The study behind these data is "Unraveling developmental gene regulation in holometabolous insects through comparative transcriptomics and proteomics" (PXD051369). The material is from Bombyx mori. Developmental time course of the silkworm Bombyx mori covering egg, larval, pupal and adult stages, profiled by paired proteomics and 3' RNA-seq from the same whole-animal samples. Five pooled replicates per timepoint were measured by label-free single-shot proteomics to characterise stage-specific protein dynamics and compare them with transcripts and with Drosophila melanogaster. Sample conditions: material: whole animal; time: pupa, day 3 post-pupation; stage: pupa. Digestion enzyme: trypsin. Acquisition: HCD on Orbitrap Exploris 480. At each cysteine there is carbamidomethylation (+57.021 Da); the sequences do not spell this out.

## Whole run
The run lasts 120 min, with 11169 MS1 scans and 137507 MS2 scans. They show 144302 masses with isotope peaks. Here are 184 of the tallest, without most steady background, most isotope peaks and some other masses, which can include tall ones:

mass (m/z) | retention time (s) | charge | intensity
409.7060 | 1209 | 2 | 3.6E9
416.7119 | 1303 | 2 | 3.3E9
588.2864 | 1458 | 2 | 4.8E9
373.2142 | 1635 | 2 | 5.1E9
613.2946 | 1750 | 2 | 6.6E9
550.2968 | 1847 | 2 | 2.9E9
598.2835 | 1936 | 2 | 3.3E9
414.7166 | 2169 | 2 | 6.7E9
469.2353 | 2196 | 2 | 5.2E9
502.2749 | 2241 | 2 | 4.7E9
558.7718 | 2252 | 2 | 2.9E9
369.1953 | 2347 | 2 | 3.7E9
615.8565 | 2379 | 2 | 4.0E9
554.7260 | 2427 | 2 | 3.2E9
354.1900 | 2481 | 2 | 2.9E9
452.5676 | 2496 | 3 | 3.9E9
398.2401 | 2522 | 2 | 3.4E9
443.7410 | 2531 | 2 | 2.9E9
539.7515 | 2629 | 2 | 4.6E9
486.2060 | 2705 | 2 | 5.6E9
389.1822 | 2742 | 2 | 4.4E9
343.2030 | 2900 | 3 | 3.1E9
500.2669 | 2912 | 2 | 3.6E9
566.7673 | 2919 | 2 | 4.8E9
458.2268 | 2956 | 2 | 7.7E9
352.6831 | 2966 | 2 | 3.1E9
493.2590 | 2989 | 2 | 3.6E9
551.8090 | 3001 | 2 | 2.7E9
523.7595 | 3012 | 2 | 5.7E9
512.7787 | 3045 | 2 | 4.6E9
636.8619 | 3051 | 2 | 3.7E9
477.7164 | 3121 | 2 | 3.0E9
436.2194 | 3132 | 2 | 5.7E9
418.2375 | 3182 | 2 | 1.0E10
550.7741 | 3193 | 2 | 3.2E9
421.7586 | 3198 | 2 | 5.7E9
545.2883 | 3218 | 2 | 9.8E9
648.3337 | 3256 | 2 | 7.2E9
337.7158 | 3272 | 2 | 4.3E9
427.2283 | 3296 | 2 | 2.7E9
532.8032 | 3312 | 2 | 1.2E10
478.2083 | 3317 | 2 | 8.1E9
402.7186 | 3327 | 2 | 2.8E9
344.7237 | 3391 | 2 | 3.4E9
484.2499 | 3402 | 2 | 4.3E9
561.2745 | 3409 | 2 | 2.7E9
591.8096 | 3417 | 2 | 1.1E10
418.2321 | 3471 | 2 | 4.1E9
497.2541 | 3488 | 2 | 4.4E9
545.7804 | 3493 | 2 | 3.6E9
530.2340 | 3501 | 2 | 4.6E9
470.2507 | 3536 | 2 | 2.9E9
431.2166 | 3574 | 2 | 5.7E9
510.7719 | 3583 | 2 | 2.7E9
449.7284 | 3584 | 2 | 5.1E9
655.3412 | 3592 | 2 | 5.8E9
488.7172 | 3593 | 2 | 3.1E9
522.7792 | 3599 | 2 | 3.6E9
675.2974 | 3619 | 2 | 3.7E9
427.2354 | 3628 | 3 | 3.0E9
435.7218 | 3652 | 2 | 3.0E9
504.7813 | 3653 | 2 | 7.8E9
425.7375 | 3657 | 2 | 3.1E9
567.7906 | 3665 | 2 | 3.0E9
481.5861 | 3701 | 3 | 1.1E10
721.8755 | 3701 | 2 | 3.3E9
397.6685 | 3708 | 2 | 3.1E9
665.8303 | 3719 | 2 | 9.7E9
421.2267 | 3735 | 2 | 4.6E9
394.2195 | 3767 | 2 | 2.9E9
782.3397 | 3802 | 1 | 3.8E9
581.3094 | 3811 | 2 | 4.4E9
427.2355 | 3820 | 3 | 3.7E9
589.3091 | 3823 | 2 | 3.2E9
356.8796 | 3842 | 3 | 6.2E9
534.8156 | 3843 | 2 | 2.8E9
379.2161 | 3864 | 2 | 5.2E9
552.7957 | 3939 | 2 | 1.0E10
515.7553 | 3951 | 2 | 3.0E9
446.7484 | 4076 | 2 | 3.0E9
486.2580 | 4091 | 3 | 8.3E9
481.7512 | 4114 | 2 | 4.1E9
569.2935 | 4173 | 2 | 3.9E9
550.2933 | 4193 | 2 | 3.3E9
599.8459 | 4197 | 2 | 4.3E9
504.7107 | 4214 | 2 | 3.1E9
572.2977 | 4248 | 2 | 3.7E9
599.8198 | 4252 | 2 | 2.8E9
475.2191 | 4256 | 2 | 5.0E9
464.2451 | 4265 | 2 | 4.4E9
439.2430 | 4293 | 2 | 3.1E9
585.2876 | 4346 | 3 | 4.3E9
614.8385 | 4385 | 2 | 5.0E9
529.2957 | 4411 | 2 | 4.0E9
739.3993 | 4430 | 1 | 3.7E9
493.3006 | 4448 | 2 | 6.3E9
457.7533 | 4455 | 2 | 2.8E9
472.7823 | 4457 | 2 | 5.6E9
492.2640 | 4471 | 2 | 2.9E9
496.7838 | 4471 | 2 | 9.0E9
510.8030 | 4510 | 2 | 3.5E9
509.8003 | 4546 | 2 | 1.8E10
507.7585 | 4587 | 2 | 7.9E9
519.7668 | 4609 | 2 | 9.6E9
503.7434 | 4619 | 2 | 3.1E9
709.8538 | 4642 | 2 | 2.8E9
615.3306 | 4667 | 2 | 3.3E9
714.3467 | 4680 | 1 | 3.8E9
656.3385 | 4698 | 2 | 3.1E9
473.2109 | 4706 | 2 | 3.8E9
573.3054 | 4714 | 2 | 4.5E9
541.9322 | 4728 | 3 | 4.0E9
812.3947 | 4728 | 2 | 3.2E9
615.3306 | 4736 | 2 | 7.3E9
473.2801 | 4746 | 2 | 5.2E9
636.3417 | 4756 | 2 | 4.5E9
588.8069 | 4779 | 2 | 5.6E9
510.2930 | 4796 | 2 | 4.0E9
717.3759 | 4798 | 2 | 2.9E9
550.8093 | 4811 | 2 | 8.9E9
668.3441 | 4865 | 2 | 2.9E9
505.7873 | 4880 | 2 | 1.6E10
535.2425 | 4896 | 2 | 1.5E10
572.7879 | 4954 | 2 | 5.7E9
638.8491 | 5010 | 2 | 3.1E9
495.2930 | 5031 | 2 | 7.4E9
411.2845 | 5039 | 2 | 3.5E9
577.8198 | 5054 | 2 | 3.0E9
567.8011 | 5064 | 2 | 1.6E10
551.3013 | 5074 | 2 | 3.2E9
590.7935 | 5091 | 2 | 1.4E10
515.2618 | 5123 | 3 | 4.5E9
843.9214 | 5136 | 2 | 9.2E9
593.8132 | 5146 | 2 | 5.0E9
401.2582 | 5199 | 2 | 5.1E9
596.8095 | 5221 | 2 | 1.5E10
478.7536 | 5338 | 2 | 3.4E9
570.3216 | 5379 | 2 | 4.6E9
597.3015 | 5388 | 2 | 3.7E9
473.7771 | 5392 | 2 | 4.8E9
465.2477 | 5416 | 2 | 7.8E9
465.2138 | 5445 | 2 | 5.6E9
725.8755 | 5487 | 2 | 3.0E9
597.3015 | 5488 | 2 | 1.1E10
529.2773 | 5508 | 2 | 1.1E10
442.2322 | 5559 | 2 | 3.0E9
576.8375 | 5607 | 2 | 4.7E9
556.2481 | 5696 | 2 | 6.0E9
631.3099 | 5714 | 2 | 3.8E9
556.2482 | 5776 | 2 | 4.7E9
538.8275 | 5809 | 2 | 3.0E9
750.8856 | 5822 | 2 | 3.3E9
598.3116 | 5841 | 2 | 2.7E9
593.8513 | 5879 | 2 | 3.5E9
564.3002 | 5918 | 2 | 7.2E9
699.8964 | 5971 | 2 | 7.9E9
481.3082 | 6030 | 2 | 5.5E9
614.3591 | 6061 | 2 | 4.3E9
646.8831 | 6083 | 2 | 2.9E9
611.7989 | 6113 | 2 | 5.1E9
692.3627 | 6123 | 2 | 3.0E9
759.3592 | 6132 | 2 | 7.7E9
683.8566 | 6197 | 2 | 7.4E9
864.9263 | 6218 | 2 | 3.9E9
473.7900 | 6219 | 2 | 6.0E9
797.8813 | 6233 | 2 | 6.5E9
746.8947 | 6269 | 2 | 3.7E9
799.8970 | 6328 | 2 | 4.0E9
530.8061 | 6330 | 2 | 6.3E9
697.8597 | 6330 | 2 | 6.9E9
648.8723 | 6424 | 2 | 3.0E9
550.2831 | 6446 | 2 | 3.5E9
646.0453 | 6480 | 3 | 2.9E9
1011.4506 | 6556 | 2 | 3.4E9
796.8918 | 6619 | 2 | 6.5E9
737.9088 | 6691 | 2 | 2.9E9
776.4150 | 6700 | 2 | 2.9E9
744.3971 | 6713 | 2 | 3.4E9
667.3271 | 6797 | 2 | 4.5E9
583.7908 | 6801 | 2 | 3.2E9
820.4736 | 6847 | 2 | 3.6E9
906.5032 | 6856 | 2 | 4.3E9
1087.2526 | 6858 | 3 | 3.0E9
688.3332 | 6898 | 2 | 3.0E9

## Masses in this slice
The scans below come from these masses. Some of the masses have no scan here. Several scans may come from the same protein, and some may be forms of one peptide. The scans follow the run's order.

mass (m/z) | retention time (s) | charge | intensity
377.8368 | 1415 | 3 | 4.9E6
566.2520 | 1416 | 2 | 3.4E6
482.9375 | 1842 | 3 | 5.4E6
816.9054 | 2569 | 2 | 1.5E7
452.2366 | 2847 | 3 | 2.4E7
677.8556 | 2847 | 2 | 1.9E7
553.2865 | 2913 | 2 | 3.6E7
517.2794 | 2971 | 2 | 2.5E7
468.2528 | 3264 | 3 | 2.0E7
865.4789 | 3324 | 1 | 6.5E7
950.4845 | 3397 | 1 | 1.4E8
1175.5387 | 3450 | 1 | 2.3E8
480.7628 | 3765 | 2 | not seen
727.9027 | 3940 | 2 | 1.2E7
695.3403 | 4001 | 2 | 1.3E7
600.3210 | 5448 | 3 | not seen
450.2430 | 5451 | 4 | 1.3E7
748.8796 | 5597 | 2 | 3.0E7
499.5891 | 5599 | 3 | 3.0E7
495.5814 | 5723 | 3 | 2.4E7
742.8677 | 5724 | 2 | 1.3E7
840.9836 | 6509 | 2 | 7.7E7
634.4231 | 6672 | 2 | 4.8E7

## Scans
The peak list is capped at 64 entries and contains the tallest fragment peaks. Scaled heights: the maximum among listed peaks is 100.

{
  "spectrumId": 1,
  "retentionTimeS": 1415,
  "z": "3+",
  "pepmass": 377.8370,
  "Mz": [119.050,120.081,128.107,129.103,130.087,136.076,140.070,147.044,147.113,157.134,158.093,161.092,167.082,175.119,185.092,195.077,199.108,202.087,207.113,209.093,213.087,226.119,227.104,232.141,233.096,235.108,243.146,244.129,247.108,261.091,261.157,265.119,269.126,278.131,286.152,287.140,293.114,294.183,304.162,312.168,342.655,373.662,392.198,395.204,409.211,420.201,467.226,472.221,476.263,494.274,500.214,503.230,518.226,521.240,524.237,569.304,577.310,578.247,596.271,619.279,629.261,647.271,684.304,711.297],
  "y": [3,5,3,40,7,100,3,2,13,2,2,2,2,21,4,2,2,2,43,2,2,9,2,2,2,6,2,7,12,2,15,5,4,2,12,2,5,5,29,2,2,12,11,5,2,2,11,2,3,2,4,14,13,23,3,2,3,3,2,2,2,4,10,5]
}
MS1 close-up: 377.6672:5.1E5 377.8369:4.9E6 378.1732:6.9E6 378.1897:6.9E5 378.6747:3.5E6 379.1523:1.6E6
Rank 1: EYKDEYER
Confidence: 0.99
Matched peaks: Y immonium (136.08); y1-NH3 (158.09); y1 (175.12); int KD (244.13); a2 (265.12); y2-H2O (286.15); y2-NH3 (287.14); b2 (293.11); y2 (304.16); y6^2+ (420.20); y3 (467.23); b4-H2O (518.23); y4 (596.27); b5-H2O (647.27); y5 (711.30)

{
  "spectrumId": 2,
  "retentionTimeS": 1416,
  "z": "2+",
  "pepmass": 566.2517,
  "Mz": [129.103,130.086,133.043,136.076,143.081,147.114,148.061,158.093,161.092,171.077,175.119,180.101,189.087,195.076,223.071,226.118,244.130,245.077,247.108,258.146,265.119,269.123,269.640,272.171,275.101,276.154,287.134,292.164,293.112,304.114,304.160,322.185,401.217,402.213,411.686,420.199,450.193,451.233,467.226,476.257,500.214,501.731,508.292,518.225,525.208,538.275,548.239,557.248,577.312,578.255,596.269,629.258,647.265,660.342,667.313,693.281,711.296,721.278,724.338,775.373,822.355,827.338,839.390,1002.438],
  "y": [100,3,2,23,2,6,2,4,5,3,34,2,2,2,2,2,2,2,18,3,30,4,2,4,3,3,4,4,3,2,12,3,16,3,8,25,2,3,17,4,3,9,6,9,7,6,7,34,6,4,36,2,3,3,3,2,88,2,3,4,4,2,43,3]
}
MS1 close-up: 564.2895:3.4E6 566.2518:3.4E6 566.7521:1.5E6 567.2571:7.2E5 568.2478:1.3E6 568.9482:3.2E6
The same neutral mass as scan 1, in a different charge state and at about the same time. The peaks in common include that scan's b2, y1, y2, y3, y4, y5 and y6^2+.
Rank 1: EYKDEYER
Confidence: 0.99
Matched peaks: Y immonium (136.08); y1-NH3 (158.09); y1 (175.12); int KD (244.13); int DE (245.08); a2 (265.12); b2-H2O (275.10); y2-NH3 (287.13); int YK (292.16); b2 (293.11); y2 (304.16); y6-NH3^2+ (411.69); y6^2+ (420.20); y3 (467.23); y7^2+ (501.73); b4-H2O (518.23); parent-H2O^2+ (557.25); y4-H2O (578.26); y4 (596.27); b5-H2O (647.27); y5-H2O (693.28); y5 (711.30); y6 (839.39)

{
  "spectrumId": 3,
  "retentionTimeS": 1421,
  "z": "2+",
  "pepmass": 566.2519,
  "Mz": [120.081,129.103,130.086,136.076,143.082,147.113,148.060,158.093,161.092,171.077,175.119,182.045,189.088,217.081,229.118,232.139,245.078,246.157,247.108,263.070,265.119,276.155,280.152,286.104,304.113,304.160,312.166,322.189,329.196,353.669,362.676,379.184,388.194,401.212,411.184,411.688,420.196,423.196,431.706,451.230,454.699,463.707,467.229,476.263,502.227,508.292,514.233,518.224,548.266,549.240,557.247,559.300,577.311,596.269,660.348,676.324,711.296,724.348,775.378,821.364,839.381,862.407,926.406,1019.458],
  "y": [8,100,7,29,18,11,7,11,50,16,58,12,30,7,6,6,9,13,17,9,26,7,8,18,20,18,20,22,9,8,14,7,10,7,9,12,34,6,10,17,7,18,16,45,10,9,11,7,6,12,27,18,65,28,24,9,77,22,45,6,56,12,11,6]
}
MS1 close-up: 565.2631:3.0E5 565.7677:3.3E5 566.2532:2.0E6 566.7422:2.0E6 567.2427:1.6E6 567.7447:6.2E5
Same neutral mass as scan 1, at another charge and at about the same time. Recurring here: that scan's y1, y2, y3, y4, y5 and y6^2+.
Rank 1: EYKDEYER
Confidence: 0.99
Matched peaks: Y immonium (136.08); y1-NH3 (158.09); y1 (175.12); a2 (265.12); y2 (304.16); y6-NH3^2+ (411.69); y6^2+ (420.20); y3 (467.23); b4-H2O (518.22); parent-H2O^2+ (557.25); y4 (596.27); y5 (711.30); y6-H2O (821.36); y6 (839.38)

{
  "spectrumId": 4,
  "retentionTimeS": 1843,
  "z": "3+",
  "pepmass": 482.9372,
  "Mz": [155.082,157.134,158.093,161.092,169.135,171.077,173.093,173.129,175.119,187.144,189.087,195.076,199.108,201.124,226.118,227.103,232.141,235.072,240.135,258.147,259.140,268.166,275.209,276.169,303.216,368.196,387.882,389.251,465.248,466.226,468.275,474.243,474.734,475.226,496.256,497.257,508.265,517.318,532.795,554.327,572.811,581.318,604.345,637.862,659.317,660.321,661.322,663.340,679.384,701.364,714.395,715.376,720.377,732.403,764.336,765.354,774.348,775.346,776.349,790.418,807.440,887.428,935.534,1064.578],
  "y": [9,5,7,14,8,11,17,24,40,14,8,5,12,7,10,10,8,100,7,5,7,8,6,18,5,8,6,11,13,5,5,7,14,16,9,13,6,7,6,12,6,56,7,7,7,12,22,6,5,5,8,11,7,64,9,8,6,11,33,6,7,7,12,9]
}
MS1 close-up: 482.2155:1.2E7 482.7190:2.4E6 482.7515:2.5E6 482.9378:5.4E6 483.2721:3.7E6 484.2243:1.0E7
Rank 1: ATLPEKQEQFKK
Confidence: 0.99
Matched peaks: b2-H2O (155.08); b2 (173.09); b3-H2O (268.17); y2 (275.21); y9^3+ (387.88); y7^2+ (468.28); y8^2+ (532.80); y9-NH3^2+ (572.81); y9^2+ (581.32); y10^2+ (637.86); y5 (679.38); y6-NH3 (790.42); y6 (807.44); y7 (935.53); y8 (1064.58)

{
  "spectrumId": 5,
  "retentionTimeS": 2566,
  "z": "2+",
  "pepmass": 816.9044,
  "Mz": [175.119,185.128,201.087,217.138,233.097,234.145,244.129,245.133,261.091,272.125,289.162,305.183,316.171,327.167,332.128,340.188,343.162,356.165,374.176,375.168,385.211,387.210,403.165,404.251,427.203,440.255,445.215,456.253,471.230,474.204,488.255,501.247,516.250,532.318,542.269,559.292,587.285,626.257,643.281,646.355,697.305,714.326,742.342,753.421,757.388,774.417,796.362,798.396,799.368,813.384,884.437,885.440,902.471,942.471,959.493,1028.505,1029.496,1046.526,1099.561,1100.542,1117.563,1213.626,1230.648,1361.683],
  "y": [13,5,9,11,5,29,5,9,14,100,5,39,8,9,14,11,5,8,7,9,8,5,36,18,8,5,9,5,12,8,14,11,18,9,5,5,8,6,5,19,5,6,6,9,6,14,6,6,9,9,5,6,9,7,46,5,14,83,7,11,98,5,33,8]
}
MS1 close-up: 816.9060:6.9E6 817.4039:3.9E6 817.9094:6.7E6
Rank 1: AAEMLASGQQNQVASK
Confidence: 0.99
Matched peaks: int LA (185.13); int AE (201.09); int ML-CO (217.14); int EM-CO (233.10); y2 (234.15); a3 (244.13); int ML (245.13); int EM (261.09); b3 (272.13); y3 (305.18); int MLA (316.17); int AEM (332.13); int EML-H2O (356.17); int EML (374.18); a4 (375.17); b4 (403.17); y4 (404.25); int AEML (445.22); a5 (488.26); b5 (516.25); a6 (559.29); b6 (587.29); y6 (646.36); y7-NH3 (757.39); y7 (774.42); y8-NH3 (885.44); y8 (902.47); y9-NH3 (942.47); y9 (959.49); y10-H2O (1028.51); y10-NH3 (1029.50); y10 (1046.53); y11-H2O (1099.56); y11-NH3 (1100.54); y11 (1117.56); y12-NH3 (1213.63); y12 (1230.65); y13 (1361.68)

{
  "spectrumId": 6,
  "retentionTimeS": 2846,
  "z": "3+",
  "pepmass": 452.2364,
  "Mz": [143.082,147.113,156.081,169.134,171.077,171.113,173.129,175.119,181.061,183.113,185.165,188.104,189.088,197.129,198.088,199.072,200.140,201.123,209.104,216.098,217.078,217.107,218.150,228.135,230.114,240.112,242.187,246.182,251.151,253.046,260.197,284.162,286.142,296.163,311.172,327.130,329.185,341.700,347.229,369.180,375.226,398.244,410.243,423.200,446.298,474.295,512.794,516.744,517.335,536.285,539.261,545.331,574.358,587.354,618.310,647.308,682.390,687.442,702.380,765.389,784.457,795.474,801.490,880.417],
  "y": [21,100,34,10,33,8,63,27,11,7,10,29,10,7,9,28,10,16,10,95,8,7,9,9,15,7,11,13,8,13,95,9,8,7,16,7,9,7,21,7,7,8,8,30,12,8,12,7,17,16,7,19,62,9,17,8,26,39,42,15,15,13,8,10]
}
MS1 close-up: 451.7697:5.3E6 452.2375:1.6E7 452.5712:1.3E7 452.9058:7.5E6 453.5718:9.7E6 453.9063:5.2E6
Rank 1: NTDTQIHAVDLK
Confidence: 0.99
Matched peaks: y1 (147.11); a2 (188.10); b2-H2O (198.09); b2-NH3 (199.07); b2 (216.10); y2-H2O (242.19); y2 (260.20); int AVD (286.14); y6^2+ (341.70); y3 (375.23); y7^2+ (398.24); int HAVD (423.20); y4 (474.30); y9^2+ (512.79); y5 (545.33); y6 (682.39); y7 (795.47)
Probably mixed in: TNLGAVTVK [z=2] - y2 (246.18); b3 (329.19); y3 (347.23); y4 (446.30); y5 (517.34); y6 (574.36); y7 (687.44); y8 (801.49)

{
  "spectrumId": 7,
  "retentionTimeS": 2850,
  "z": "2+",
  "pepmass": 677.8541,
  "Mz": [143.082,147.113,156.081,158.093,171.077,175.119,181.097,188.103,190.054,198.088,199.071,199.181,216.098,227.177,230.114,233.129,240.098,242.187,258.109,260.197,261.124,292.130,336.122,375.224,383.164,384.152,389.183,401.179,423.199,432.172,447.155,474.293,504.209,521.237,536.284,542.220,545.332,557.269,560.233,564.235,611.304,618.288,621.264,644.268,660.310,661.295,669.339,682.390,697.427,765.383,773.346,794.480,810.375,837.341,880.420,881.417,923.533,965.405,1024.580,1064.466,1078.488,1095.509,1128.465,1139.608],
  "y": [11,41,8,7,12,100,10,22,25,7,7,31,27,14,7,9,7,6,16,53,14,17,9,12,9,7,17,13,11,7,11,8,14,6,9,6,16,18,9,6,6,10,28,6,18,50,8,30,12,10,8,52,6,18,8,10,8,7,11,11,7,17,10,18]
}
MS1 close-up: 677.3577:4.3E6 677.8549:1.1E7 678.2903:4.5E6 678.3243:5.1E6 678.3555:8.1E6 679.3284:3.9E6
Same neutral mass as scan 6, in a different charge state and at about the same time. The peaks in common include that scan's b2, y1, y2, y3, y4, y5 and y6.
Rank 1: NTDTQIHAVDLK
Confidence: 0.99
Matched peaks: y1 (147.11); a2 (188.10); b2-H2O (198.09); b2-NH3 (199.07); b2 (216.10); y2-H2O (242.19); y2 (260.20); y3 (375.22); int HAVD (423.20); b4 (432.17); y4 (474.29); b5-H2O (542.22); y5 (545.33); b5 (560.23); parent-NH3^2+ (669.34); y6 (682.39); b7 (810.38); b8 (881.42); y8 (923.53); y9 (1024.58); b10-NH3 (1078.49); b10 (1095.51); y10 (1139.61)
Probably mixed in: LIYQTDPDM[Oxidation]SR [z=2] - y1 (175.12); b2 (227.18); y5 (621.26); y7 (837.34); y8 (965.41); y9 (1128.47)

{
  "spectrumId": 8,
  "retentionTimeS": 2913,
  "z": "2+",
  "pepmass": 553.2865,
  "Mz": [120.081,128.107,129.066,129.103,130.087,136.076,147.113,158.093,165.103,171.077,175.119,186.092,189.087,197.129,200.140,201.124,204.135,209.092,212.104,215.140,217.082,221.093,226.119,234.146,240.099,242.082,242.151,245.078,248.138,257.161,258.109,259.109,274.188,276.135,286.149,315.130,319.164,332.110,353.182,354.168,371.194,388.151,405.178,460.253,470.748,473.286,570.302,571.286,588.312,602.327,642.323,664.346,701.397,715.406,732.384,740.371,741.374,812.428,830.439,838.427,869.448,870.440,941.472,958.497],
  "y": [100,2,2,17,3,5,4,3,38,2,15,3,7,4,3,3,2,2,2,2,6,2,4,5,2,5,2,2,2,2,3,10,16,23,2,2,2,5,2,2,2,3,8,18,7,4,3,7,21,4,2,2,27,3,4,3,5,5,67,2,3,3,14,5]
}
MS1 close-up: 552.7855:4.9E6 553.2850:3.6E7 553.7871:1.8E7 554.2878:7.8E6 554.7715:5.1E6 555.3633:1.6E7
Rank 1: FQELQGEVR
Confidence: 0.99
Matched peaks: F immonium (120.08); y1-NH3 (158.09); y1 (175.12); int QE-H2O (240.10); int LQ (242.15); a2 (248.14); y2-NH3 (257.16); int QE (258.11); b2-NH3 (259.11); y2 (274.19); b2 (276.14); y5-NH3^2+ (286.15); int QGE (315.13); int QEL-H2O (353.18); int QEL (371.19); b3-NH3 (388.15); b3 (405.18); y4 (460.25); y8-H2O^2+ (470.75); y5-H2O (570.30); y5-NH3 (571.29); y5 (588.31); y6 (701.40); y7-H2O (812.43); y7 (830.44); y8-NH3 (941.47); y8 (958.50)

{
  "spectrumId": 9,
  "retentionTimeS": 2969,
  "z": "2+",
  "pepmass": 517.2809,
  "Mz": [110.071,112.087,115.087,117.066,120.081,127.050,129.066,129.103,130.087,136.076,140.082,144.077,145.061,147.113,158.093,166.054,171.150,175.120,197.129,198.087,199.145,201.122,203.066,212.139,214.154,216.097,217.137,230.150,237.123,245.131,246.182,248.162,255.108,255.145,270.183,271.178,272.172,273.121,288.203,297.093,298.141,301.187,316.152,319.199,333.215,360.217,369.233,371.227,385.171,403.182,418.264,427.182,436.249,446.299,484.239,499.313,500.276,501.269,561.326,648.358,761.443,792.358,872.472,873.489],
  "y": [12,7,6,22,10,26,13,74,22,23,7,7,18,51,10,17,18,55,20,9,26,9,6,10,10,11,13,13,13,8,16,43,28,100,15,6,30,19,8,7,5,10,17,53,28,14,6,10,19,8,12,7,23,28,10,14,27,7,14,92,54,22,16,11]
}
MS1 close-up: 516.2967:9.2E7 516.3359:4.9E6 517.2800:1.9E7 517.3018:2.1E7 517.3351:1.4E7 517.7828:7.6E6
Rank 1: GSQISDLSVK
Confidence: 0.99
Matched peaks: a2 (117.07); b2-H2O (127.05); y1-H2O (129.10); y1-NH3 (130.09); b2 (145.06); y1 (147.11); y2 (246.18); b3-H2O (255.11); b3 (273.12); int ISD-H2O (298.14); int ISD (316.15); y3 (333.22); int SDLS (403.18); y8-H2O^2+ (436.25); y4 (446.30); y5 (561.33); y6 (648.36); y7 (761.44); y8-NH3 (872.47)

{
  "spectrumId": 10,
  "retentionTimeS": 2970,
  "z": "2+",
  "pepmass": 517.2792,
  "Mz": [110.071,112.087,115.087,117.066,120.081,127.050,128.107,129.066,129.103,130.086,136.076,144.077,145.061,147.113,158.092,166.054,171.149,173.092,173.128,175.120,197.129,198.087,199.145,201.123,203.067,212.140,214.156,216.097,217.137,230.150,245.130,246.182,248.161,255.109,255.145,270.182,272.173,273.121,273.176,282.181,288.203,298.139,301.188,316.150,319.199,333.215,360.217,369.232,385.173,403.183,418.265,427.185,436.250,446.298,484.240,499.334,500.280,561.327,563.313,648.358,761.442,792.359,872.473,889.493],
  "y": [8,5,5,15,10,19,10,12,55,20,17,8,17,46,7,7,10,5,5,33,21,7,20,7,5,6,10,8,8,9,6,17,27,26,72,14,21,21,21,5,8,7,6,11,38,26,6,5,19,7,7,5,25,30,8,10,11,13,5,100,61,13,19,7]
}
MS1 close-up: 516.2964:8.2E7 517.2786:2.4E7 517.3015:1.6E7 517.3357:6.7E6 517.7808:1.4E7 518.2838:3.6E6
Same precursor as scan 9 and at about the same time. Shared peaks include scan 9's b3, y1, y2, y3, y4, y5, y6 and y7.
Rank 1: GSQISDLSVK
Confidence: 0.99
Matched peaks: a2 (117.07); b2-H2O (127.05); y1-H2O (129.10); y1-NH3 (130.09); b2 (145.06); y1 (147.11); int IS-CO (173.13); int SQ-H2O (198.09); int IS (201.12); int SD (203.07); int SQ (216.10); y2 (246.18); b3-H2O (255.11); b3 (273.12); int ISD-H2O (298.14); int ISD (316.15); y3 (333.22); int SDLS (403.18); y8-H2O^2+ (436.25); y4 (446.30); y5 (561.33); y6 (648.36); y7 (761.44); y8-NH3 (872.47); y8 (889.49)

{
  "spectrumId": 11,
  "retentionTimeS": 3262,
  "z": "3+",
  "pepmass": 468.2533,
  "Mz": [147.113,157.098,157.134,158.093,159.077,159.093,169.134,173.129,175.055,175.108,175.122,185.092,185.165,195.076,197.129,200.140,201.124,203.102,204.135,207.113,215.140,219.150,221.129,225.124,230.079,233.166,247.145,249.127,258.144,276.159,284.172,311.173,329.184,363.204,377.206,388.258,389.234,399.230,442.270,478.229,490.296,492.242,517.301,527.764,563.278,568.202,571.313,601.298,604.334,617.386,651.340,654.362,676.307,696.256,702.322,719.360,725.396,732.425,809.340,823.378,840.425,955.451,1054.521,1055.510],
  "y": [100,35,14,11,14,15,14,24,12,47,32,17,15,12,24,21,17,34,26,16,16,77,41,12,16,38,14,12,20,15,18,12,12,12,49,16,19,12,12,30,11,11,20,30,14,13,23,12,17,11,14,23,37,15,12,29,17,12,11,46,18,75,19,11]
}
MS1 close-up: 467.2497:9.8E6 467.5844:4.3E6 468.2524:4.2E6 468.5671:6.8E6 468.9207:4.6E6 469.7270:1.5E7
Rank 1: AKELEIDNITEK
Confidence: 0.99
Matched peaks: y1 (147.11); b2 (200.14); y2-H2O (258.14); y2 (276.16); b3-H2O (311.17); b3 (329.18); y3 (377.21); b4 (442.27); y4 (490.30); b5 (571.31); y5 (604.33); y6 (719.36)
Probably mixed in: TTFVDDAHEAGLK [z=3] - b2 (203.10); y4 (388.26); y5 (517.30); y6 (654.36); y7 (725.40); y8 (840.43); y9 (955.45); y10 (1054.52)

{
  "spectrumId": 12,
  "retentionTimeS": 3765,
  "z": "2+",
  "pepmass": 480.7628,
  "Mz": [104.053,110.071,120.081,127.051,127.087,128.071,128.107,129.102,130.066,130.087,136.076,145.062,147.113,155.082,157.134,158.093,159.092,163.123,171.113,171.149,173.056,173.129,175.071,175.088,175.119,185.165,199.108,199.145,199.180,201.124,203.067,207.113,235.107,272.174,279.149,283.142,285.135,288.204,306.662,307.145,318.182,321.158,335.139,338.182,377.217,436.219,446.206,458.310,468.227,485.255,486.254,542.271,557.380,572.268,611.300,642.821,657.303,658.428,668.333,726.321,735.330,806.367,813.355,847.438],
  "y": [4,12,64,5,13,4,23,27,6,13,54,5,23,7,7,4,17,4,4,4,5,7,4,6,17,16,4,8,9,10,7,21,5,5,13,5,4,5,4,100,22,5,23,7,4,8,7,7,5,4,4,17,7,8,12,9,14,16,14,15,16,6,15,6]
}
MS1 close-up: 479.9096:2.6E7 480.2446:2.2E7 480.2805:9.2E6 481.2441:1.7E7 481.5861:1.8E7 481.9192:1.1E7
Rank 1: LSDWLAQK
Confidence: 0.45
Matched peaks: y1-H2O (129.10); y1-NH3 (130.09); y1 (147.11); W immonium (159.09); a2 (173.13); b2 (201.12); b6-H2O (668.33); y7 (847.44)

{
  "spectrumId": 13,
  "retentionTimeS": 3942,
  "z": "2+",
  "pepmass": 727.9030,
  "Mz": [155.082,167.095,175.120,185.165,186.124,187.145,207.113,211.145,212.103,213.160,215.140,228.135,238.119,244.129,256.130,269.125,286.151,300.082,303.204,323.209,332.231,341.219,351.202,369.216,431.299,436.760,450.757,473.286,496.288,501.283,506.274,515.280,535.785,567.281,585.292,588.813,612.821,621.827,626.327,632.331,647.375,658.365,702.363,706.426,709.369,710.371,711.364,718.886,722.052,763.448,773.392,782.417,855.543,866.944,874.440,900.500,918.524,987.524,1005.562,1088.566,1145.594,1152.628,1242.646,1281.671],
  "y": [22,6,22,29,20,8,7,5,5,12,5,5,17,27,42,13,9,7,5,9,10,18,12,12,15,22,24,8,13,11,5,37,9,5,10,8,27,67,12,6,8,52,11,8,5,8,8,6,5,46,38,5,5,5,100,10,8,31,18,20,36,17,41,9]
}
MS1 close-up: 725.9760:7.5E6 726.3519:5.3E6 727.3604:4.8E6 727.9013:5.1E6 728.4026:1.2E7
Rank 1: VLPGTITN[Deamidated]GQANIR
Confidence: 0.99
Matched peaks: int PG (155.08); y1 (175.12); a2 (185.17); int TI-CO (187.15); int LP (211.15); b2 (213.16); int TI (215.14); int NI (228.14); int PGT-H2O (238.12); int PGT (256.13); int LPGT (369.22); y4 (473.29); y10-H2O^2+ (535.79); int PGTITN[Deamidated] (585.29); y12-H2O^2+ (612.82); y12^2+ (621.83); y6 (658.37); y7 (773.39); y8 (874.44); y9 (987.52); y10 (1088.57); y11 (1145.59); y12 (1242.65)

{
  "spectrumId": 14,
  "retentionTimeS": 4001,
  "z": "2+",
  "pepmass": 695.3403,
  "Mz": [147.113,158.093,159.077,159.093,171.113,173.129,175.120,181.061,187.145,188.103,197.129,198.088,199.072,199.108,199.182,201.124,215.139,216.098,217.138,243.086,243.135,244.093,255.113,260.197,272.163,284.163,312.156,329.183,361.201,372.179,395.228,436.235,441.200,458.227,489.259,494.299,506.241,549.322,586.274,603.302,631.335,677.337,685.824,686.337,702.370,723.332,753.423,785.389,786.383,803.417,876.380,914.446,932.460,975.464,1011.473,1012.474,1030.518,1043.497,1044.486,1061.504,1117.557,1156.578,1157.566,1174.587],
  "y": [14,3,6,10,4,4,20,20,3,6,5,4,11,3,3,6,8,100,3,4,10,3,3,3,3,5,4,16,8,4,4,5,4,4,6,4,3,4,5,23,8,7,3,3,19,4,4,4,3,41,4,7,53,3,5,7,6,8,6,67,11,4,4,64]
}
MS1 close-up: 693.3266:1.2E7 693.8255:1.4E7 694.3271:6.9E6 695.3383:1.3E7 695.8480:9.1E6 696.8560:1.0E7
Rank 1: SQLEETVNQWR
Confidence: 0.99
Matched peaks: y1-NH3 (158.09); W immonium (159.09); int TV-CO (173.13); y1 (175.12); a2 (188.10); b2-H2O (198.09); b2-NH3 (199.07); int TV (201.12); int LE-CO (215.14); b2 (216.10); int LE (243.14); b3-NH3 (312.16); b3 (329.18); y2 (361.20); int LEE (372.18); b4-NH3 (441.20); b4 (458.23); y3 (489.26); y4-NH3 (586.27); y4 (603.30); parent-H2O^2+ (686.34); y5 (702.37); y6 (803.42); y7-H2O (914.45); y7 (932.46); b9-H2O (1011.47); y8-H2O (1043.50); y8-NH3 (1044.49); y8 (1061.50); y9-H2O (1156.58); y9-NH3 (1157.57); y9 (1174.59)

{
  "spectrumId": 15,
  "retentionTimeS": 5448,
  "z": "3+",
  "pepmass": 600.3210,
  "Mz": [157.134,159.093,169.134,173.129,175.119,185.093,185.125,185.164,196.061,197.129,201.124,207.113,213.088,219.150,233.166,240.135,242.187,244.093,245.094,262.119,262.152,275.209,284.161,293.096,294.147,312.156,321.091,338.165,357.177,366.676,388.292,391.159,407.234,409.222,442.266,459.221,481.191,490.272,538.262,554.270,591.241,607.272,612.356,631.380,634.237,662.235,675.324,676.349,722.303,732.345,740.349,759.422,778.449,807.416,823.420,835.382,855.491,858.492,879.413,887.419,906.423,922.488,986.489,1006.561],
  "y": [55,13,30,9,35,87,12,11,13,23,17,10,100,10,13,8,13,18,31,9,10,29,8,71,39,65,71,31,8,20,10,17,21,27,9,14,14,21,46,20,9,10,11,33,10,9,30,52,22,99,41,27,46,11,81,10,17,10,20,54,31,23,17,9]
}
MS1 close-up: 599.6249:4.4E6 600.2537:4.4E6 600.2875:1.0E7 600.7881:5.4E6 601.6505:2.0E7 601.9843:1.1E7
Rank 1: ALKESFDDLFNEIKK isolated at M+2
Confidence: 0.90
Matched peaks: a2 (157.13); y2 (275.21); y3 (388.29); b4 (442.27); y5 (631.38); y6 (778.45); b8 (906.42); y8 (1006.56)

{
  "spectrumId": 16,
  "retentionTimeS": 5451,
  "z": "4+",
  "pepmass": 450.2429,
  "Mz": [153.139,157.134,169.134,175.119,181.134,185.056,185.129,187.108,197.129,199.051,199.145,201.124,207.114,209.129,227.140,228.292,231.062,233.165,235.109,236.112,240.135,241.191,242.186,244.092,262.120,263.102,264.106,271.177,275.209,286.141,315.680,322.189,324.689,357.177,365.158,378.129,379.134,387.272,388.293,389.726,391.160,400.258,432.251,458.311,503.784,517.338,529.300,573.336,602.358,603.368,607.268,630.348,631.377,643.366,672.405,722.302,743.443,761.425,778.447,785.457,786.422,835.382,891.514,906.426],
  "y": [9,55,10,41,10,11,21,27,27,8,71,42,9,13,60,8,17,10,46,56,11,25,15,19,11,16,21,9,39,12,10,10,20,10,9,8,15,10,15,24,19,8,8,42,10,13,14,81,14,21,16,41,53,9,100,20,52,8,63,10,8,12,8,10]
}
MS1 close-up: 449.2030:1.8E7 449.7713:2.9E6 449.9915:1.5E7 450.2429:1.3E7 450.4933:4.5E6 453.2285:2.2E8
Rank 1: ALKESFDDLFNEIKK isolated at M+1
Confidence: 0.99
Matched peaks: a2 (157.13); b2 (185.13); y2 (275.21); int NEI (357.18); int FDD (378.13); y3 (388.29); y6^2+ (389.73); int FNE (391.16); y8^2+ (503.78); y4 (517.34); b5 (529.30); y5 (631.38); y6-NH3 (761.43); y6 (778.45); b8 (906.43)

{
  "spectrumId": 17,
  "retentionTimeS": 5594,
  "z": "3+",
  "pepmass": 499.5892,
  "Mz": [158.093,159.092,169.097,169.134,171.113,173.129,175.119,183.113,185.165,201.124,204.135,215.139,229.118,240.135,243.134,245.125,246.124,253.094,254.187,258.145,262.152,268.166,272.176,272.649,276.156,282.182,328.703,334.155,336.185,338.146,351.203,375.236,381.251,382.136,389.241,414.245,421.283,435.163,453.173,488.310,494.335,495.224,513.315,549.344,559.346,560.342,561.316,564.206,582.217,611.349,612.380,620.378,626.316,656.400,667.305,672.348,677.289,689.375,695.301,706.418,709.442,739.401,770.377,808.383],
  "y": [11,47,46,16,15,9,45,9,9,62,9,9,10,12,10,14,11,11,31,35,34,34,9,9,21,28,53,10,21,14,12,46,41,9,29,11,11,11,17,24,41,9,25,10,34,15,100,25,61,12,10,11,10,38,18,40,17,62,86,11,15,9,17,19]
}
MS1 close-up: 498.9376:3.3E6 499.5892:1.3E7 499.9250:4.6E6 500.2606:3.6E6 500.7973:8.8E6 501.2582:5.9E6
Rank 1: EAHDELIQWLSR
Confidence: 0.99
Matched peaks: y1-NH3 (158.09); W immonium (159.09); int LS-CO (173.13); y1 (175.12); int LS-H2O (183.11); int LS (201.12); int EL-CO (215.14); int EL (243.13); y2-NH3 (245.13); int HD (253.09); y2 (262.15); y4-NH3^2+ (272.65); y5-H2O^2+ (336.19); b3 (338.15); y3 (375.24); int HDE (382.14); b4-H2O (435.16); b4 (453.17); int HDEL (495.22); y4 (561.32); b5-H2O (564.21); b5 (582.22); a6 (667.31); y5-NH3 (672.35); b6-H2O (677.29); y5 (689.38); b6 (695.30); b7 (808.38)

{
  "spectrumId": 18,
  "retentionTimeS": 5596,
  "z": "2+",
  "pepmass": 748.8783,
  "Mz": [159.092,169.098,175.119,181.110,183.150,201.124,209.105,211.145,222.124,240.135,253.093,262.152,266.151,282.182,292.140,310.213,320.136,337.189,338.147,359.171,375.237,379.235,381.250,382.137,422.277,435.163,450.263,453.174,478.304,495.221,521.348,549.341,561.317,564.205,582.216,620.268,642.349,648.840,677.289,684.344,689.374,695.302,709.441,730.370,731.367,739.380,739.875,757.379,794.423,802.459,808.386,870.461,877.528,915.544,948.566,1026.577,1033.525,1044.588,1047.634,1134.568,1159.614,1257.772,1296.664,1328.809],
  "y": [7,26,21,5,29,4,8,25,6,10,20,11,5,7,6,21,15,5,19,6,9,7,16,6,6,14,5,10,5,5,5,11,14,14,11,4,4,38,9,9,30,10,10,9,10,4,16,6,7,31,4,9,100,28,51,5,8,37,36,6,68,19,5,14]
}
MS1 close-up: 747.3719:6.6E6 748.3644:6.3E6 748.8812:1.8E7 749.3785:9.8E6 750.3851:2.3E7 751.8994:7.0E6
Same neutral mass as scan 17, in a different charge state and at about the same time. Recurring here: scan 17's b5, b6, b7, y1, y2, y3, y4 and y5.
Rank 1: EAHDELIQWLSR
Confidence: 0.99
Matched peaks: W immonium (159.09); y1 (175.12); int AH-CO (181.11); int LS (201.12); int AH (209.11); int HD (253.09); y2 (262.15); b3-H2O (320.14); b3 (338.15); y3 (375.24); int HDE (382.14); b4-H2O (435.16); b4 (453.17); int HDEL (495.22); y4 (561.32); b5-H2O (564.21); b5 (582.22); y10^2+ (648.84); b6-H2O (677.29); y5 (689.37); b6 (695.30); parent-H2O^2+ (739.88); y6 (802.46); b7 (808.39); y7 (915.54); y8-H2O (1026.58); y8 (1044.59); y9 (1159.61); y10 (1296.66)

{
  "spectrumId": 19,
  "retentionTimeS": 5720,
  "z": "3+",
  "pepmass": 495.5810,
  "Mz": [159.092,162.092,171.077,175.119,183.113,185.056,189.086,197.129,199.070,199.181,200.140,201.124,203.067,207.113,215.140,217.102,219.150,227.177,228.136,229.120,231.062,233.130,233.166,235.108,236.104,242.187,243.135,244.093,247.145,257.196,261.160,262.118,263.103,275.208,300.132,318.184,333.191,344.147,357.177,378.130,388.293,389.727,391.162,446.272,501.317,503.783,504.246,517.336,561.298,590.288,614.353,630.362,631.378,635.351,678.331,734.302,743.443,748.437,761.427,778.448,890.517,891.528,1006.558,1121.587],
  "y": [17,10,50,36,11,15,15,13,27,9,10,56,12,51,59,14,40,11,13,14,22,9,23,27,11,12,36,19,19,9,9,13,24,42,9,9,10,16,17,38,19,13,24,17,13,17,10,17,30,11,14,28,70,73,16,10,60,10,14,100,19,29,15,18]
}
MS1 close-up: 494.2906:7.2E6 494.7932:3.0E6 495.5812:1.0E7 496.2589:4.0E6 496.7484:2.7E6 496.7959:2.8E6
Rank 1: ESFDDLFNEIKK
Confidence: 0.99
Matched peaks: a2 (189.09); b2-H2O (199.07); y2-H2O (257.20); y2 (275.21); int DDL (344.15); int NEI (357.18); int FDD (378.13); y3 (388.29); y6^2+ (389.73); int FNE (391.16); y7^2+ (446.27); y8^2+ (503.78); int LFNE (504.25); y4 (517.34); y9^2+ (561.30); y5-NH3 (614.35); y5 (631.38); y6-NH3 (761.43); y6 (778.45); y7 (891.53); y8 (1006.56); y9 (1121.59)

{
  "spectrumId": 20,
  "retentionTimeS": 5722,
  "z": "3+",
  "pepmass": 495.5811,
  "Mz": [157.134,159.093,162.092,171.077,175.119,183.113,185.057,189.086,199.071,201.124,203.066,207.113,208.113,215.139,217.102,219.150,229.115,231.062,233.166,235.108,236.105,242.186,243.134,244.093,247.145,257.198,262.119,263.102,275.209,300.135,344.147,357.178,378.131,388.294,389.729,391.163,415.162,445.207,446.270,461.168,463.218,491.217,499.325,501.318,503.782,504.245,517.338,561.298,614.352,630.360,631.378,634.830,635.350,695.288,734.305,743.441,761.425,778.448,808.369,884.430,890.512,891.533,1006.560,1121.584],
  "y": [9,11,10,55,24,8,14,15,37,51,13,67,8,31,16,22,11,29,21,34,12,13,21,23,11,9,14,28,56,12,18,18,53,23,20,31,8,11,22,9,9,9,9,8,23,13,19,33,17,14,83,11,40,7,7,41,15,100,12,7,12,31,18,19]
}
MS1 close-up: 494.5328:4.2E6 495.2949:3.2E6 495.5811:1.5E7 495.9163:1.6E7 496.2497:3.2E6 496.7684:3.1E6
The same precursor as scan 19 and at about the same time. The peaks in common include scan 19's y6, y6^2+, y7, y7^2+, y8, y8^2+, y9 and y9^2+.
Rank 1: ESFDDLFNEIKK
Confidence: 0.99
Matched peaks: a2 (189.09); b2-H2O (199.07); y2-H2O (257.20); y2 (275.21); int DDL (344.15); int NEI (357.18); int FDD (378.13); y3 (388.29); y6^2+ (389.73); int FNE (391.16); y7^2+ (446.27); b4-H2O (461.17); int FDDL (491.22); y4-H2O (499.33); y8^2+ (503.78); int LFNE (504.25); y4 (517.34); y9^2+ (561.30); y5-NH3 (614.35); y5 (631.38); y10^2+ (634.83); y6-NH3 (761.43); y6 (778.45); y7 (891.53); y8 (1006.56); y9 (1121.58)

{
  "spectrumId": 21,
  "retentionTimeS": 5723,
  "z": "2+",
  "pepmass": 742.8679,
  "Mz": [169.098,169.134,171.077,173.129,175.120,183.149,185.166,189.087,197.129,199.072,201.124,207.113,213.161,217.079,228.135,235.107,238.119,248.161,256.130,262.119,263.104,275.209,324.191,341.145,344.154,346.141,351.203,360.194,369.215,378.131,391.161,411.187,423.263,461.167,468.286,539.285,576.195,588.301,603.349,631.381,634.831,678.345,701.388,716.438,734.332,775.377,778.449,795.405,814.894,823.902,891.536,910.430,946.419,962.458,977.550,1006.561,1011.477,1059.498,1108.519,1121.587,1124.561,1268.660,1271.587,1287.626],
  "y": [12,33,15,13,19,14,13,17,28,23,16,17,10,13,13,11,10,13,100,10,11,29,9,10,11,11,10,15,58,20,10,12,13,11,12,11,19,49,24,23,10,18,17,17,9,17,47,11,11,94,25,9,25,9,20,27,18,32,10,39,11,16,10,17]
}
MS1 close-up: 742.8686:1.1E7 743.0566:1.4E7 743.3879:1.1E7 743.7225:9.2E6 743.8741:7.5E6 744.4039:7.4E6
Same neutral mass as scan 19, at another charge and at about the same time. Shared peaks include scan 19's y2, y5, y6, y7, y8 and y9.
Rank 1: ESFDDLFNEIKK
Confidence: 0.99
Matched peaks: a2 (189.09); b2-H2O (199.07); b2 (217.08); y2 (275.21); b3-H2O (346.14); int FDD (378.13); int FNE (391.16); b4-H2O (461.17); b5-H2O (576.20); y5 (631.38); y10^2+ (634.83); y11^2+ (678.35); y6 (778.45); y7 (891.54); y8 (1006.56); y9 (1121.59); y10 (1268.66)

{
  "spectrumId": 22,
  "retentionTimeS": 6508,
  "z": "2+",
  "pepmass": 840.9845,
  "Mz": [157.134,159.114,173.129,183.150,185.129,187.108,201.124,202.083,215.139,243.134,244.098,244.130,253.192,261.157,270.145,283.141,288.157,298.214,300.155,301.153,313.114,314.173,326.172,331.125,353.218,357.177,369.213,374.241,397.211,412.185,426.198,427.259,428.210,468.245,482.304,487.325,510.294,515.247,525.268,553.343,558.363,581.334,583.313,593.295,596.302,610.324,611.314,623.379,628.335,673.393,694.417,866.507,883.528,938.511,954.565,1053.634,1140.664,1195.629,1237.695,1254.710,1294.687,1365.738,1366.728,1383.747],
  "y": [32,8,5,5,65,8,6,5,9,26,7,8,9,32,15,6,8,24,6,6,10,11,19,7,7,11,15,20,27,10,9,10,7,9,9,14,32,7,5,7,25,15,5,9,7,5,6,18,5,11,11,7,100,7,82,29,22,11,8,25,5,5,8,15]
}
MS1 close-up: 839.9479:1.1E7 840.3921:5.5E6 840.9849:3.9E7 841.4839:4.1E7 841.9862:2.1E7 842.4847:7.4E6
Rank 1: LAIENSVAPLDALINK
Confidence: 0.99
Matched peaks: a2 (157.13); int SV-CO (159.11); b2 (185.13); int SV (187.11); int NS (202.08); int IE-CO (215.14); int IE (243.13); y2-NH3 (244.13); y2 (261.16); int NSV-H2O (283.14); b3 (298.21); int LDA (300.16); int NSV (301.15); int ENS-H2O (313.11); int AIE (314.17); int PLD (326.17); int ENS (331.13); int IEN (357.18); y3 (374.24); int APLD (397.21); b4 (427.26); y4 (487.33); int PLDAL (510.29); y5 (558.36); b6-H2O (610.32); int PLDALI (623.38); b6 (628.34); y6 (673.39); y8-NH3 (866.51); y8 (883.53); y9 (954.57); y10 (1053.63); y11 (1140.66); y12 (1254.71); y13-H2O (1365.74); y13-NH3 (1366.73); y13 (1383.75)

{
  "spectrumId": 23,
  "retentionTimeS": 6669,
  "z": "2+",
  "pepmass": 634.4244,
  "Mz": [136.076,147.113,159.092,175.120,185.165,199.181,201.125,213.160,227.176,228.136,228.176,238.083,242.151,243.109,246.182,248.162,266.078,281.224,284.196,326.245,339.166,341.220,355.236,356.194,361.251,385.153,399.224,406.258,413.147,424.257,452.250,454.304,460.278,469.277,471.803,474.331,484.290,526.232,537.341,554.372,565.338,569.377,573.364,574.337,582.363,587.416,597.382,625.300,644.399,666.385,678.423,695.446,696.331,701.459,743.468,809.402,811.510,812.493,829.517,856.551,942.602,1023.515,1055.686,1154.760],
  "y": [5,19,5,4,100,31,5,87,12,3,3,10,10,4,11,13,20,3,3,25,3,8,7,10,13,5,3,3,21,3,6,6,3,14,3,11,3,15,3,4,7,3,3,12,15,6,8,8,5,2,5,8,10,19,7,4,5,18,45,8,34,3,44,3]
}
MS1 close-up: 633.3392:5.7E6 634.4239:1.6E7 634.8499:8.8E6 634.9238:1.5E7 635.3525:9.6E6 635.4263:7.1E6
Rank 1: LVLIQNLLLTK
Confidence: 0.99
Matched peaks: y1 (147.11); a2 (185.17); int LI-CO (199.18); b2 (213.16); int LI (227.18); int NL (228.14); int IQ (242.15); int QN (243.11); y2 (248.16); b3 (326.25); int NLL (341.22); int LIQ (355.24); int IQN (356.19); y7-H2O^2+ (406.26); int VLIQ (454.30); int LIQN (469.28); y8^2+ (471.80); y4 (474.33); y5 (587.42); y6 (701.46); y7-H2O (811.51); y7-NH3 (812.49); y7 (829.52); y8 (942.60); y9 (1055.69); y10 (1154.76)

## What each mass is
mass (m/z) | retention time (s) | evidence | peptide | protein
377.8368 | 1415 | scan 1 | EYKDEYER | Nesprin-1 (A0A8R2LZD3)
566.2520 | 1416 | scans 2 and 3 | EYKDEYER | Nesprin-1 (A0A8R2LZD3)
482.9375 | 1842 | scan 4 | ATLPEKQEQFKK | Nesprin-1 (A0A8R2LZD3)
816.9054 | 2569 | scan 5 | AAEMLASGQQNQVASK | Nesprin-1 (A0A8R2LZD3)
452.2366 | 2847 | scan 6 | NTDTQIHAVDLK | Nesprin-1 (A0A8R2LZD3)
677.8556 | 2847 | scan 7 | NTDTQIHAVDLK | Nesprin-1 (A0A8R2LZD3)
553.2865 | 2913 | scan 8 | FQELQGEVR | Nesprin-1 (A0A8R2LZD3)
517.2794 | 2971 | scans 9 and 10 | GSQISDLSVK | Nesprin-1 (A0A8R2LZD3)
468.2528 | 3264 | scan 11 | AKELEIDNITEK | Nesprin-1 (A0A8R2LZD3)
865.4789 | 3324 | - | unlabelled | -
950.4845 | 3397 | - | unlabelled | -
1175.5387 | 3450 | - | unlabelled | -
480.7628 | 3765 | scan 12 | LSDWLAQK (only a guess) | Nesprin-1 (A0A8R2LZD3), if the peptide is right
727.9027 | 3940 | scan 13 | VLPGTITN[Deamidated]GQANIR | Nesprin-1 (A0A8R2LZD3)
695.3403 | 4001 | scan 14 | SQLEETVNQWR | Nesprin-1 (A0A8R2LZD3)
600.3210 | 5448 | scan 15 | ALKESFDDLFNEIKK isolated at M+2 | Nesprin-1 (A0A8R2LZD3)
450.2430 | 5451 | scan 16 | ALKESFDDLFNEIKK isolated at M+1 | Nesprin-1 (A0A8R2LZD3)
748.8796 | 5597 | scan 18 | EAHDELIQWLSR | Nesprin-1 (A0A8R2LZD3)
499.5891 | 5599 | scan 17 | EAHDELIQWLSR | Nesprin-1 (A0A8R2LZD3)
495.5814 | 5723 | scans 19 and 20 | ESFDDLFNEIKK | Nesprin-1 (A0A8R2LZD3)
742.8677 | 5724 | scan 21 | ESFDDLFNEIKK | Nesprin-1 (A0A8R2LZD3)
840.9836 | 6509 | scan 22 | LAIENSVAPLDALINK | Nesprin-1 (A0A8R2LZD3)
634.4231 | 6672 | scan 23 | LVLIQNLLLTK | Nesprin-1 (A0A8R2LZD3)

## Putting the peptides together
- Scans 1, 2, 3, 4, 5, 6, 7, 8, 9, 10, 11, 13, 14, 15, 16, 17, 18, 19, 20, 21, 22 and 23: 14 peptides of Nesprin-1 (A0A8R2LZD3). These scans cover residues 4350-4363, 4410-4454, 4467-4476, 4537-4547, 4670-4685, 4719-4730, 4747-4762, 4798-4812 and 4815-4833 of its 16957 residues. Scan 12 may belong here too.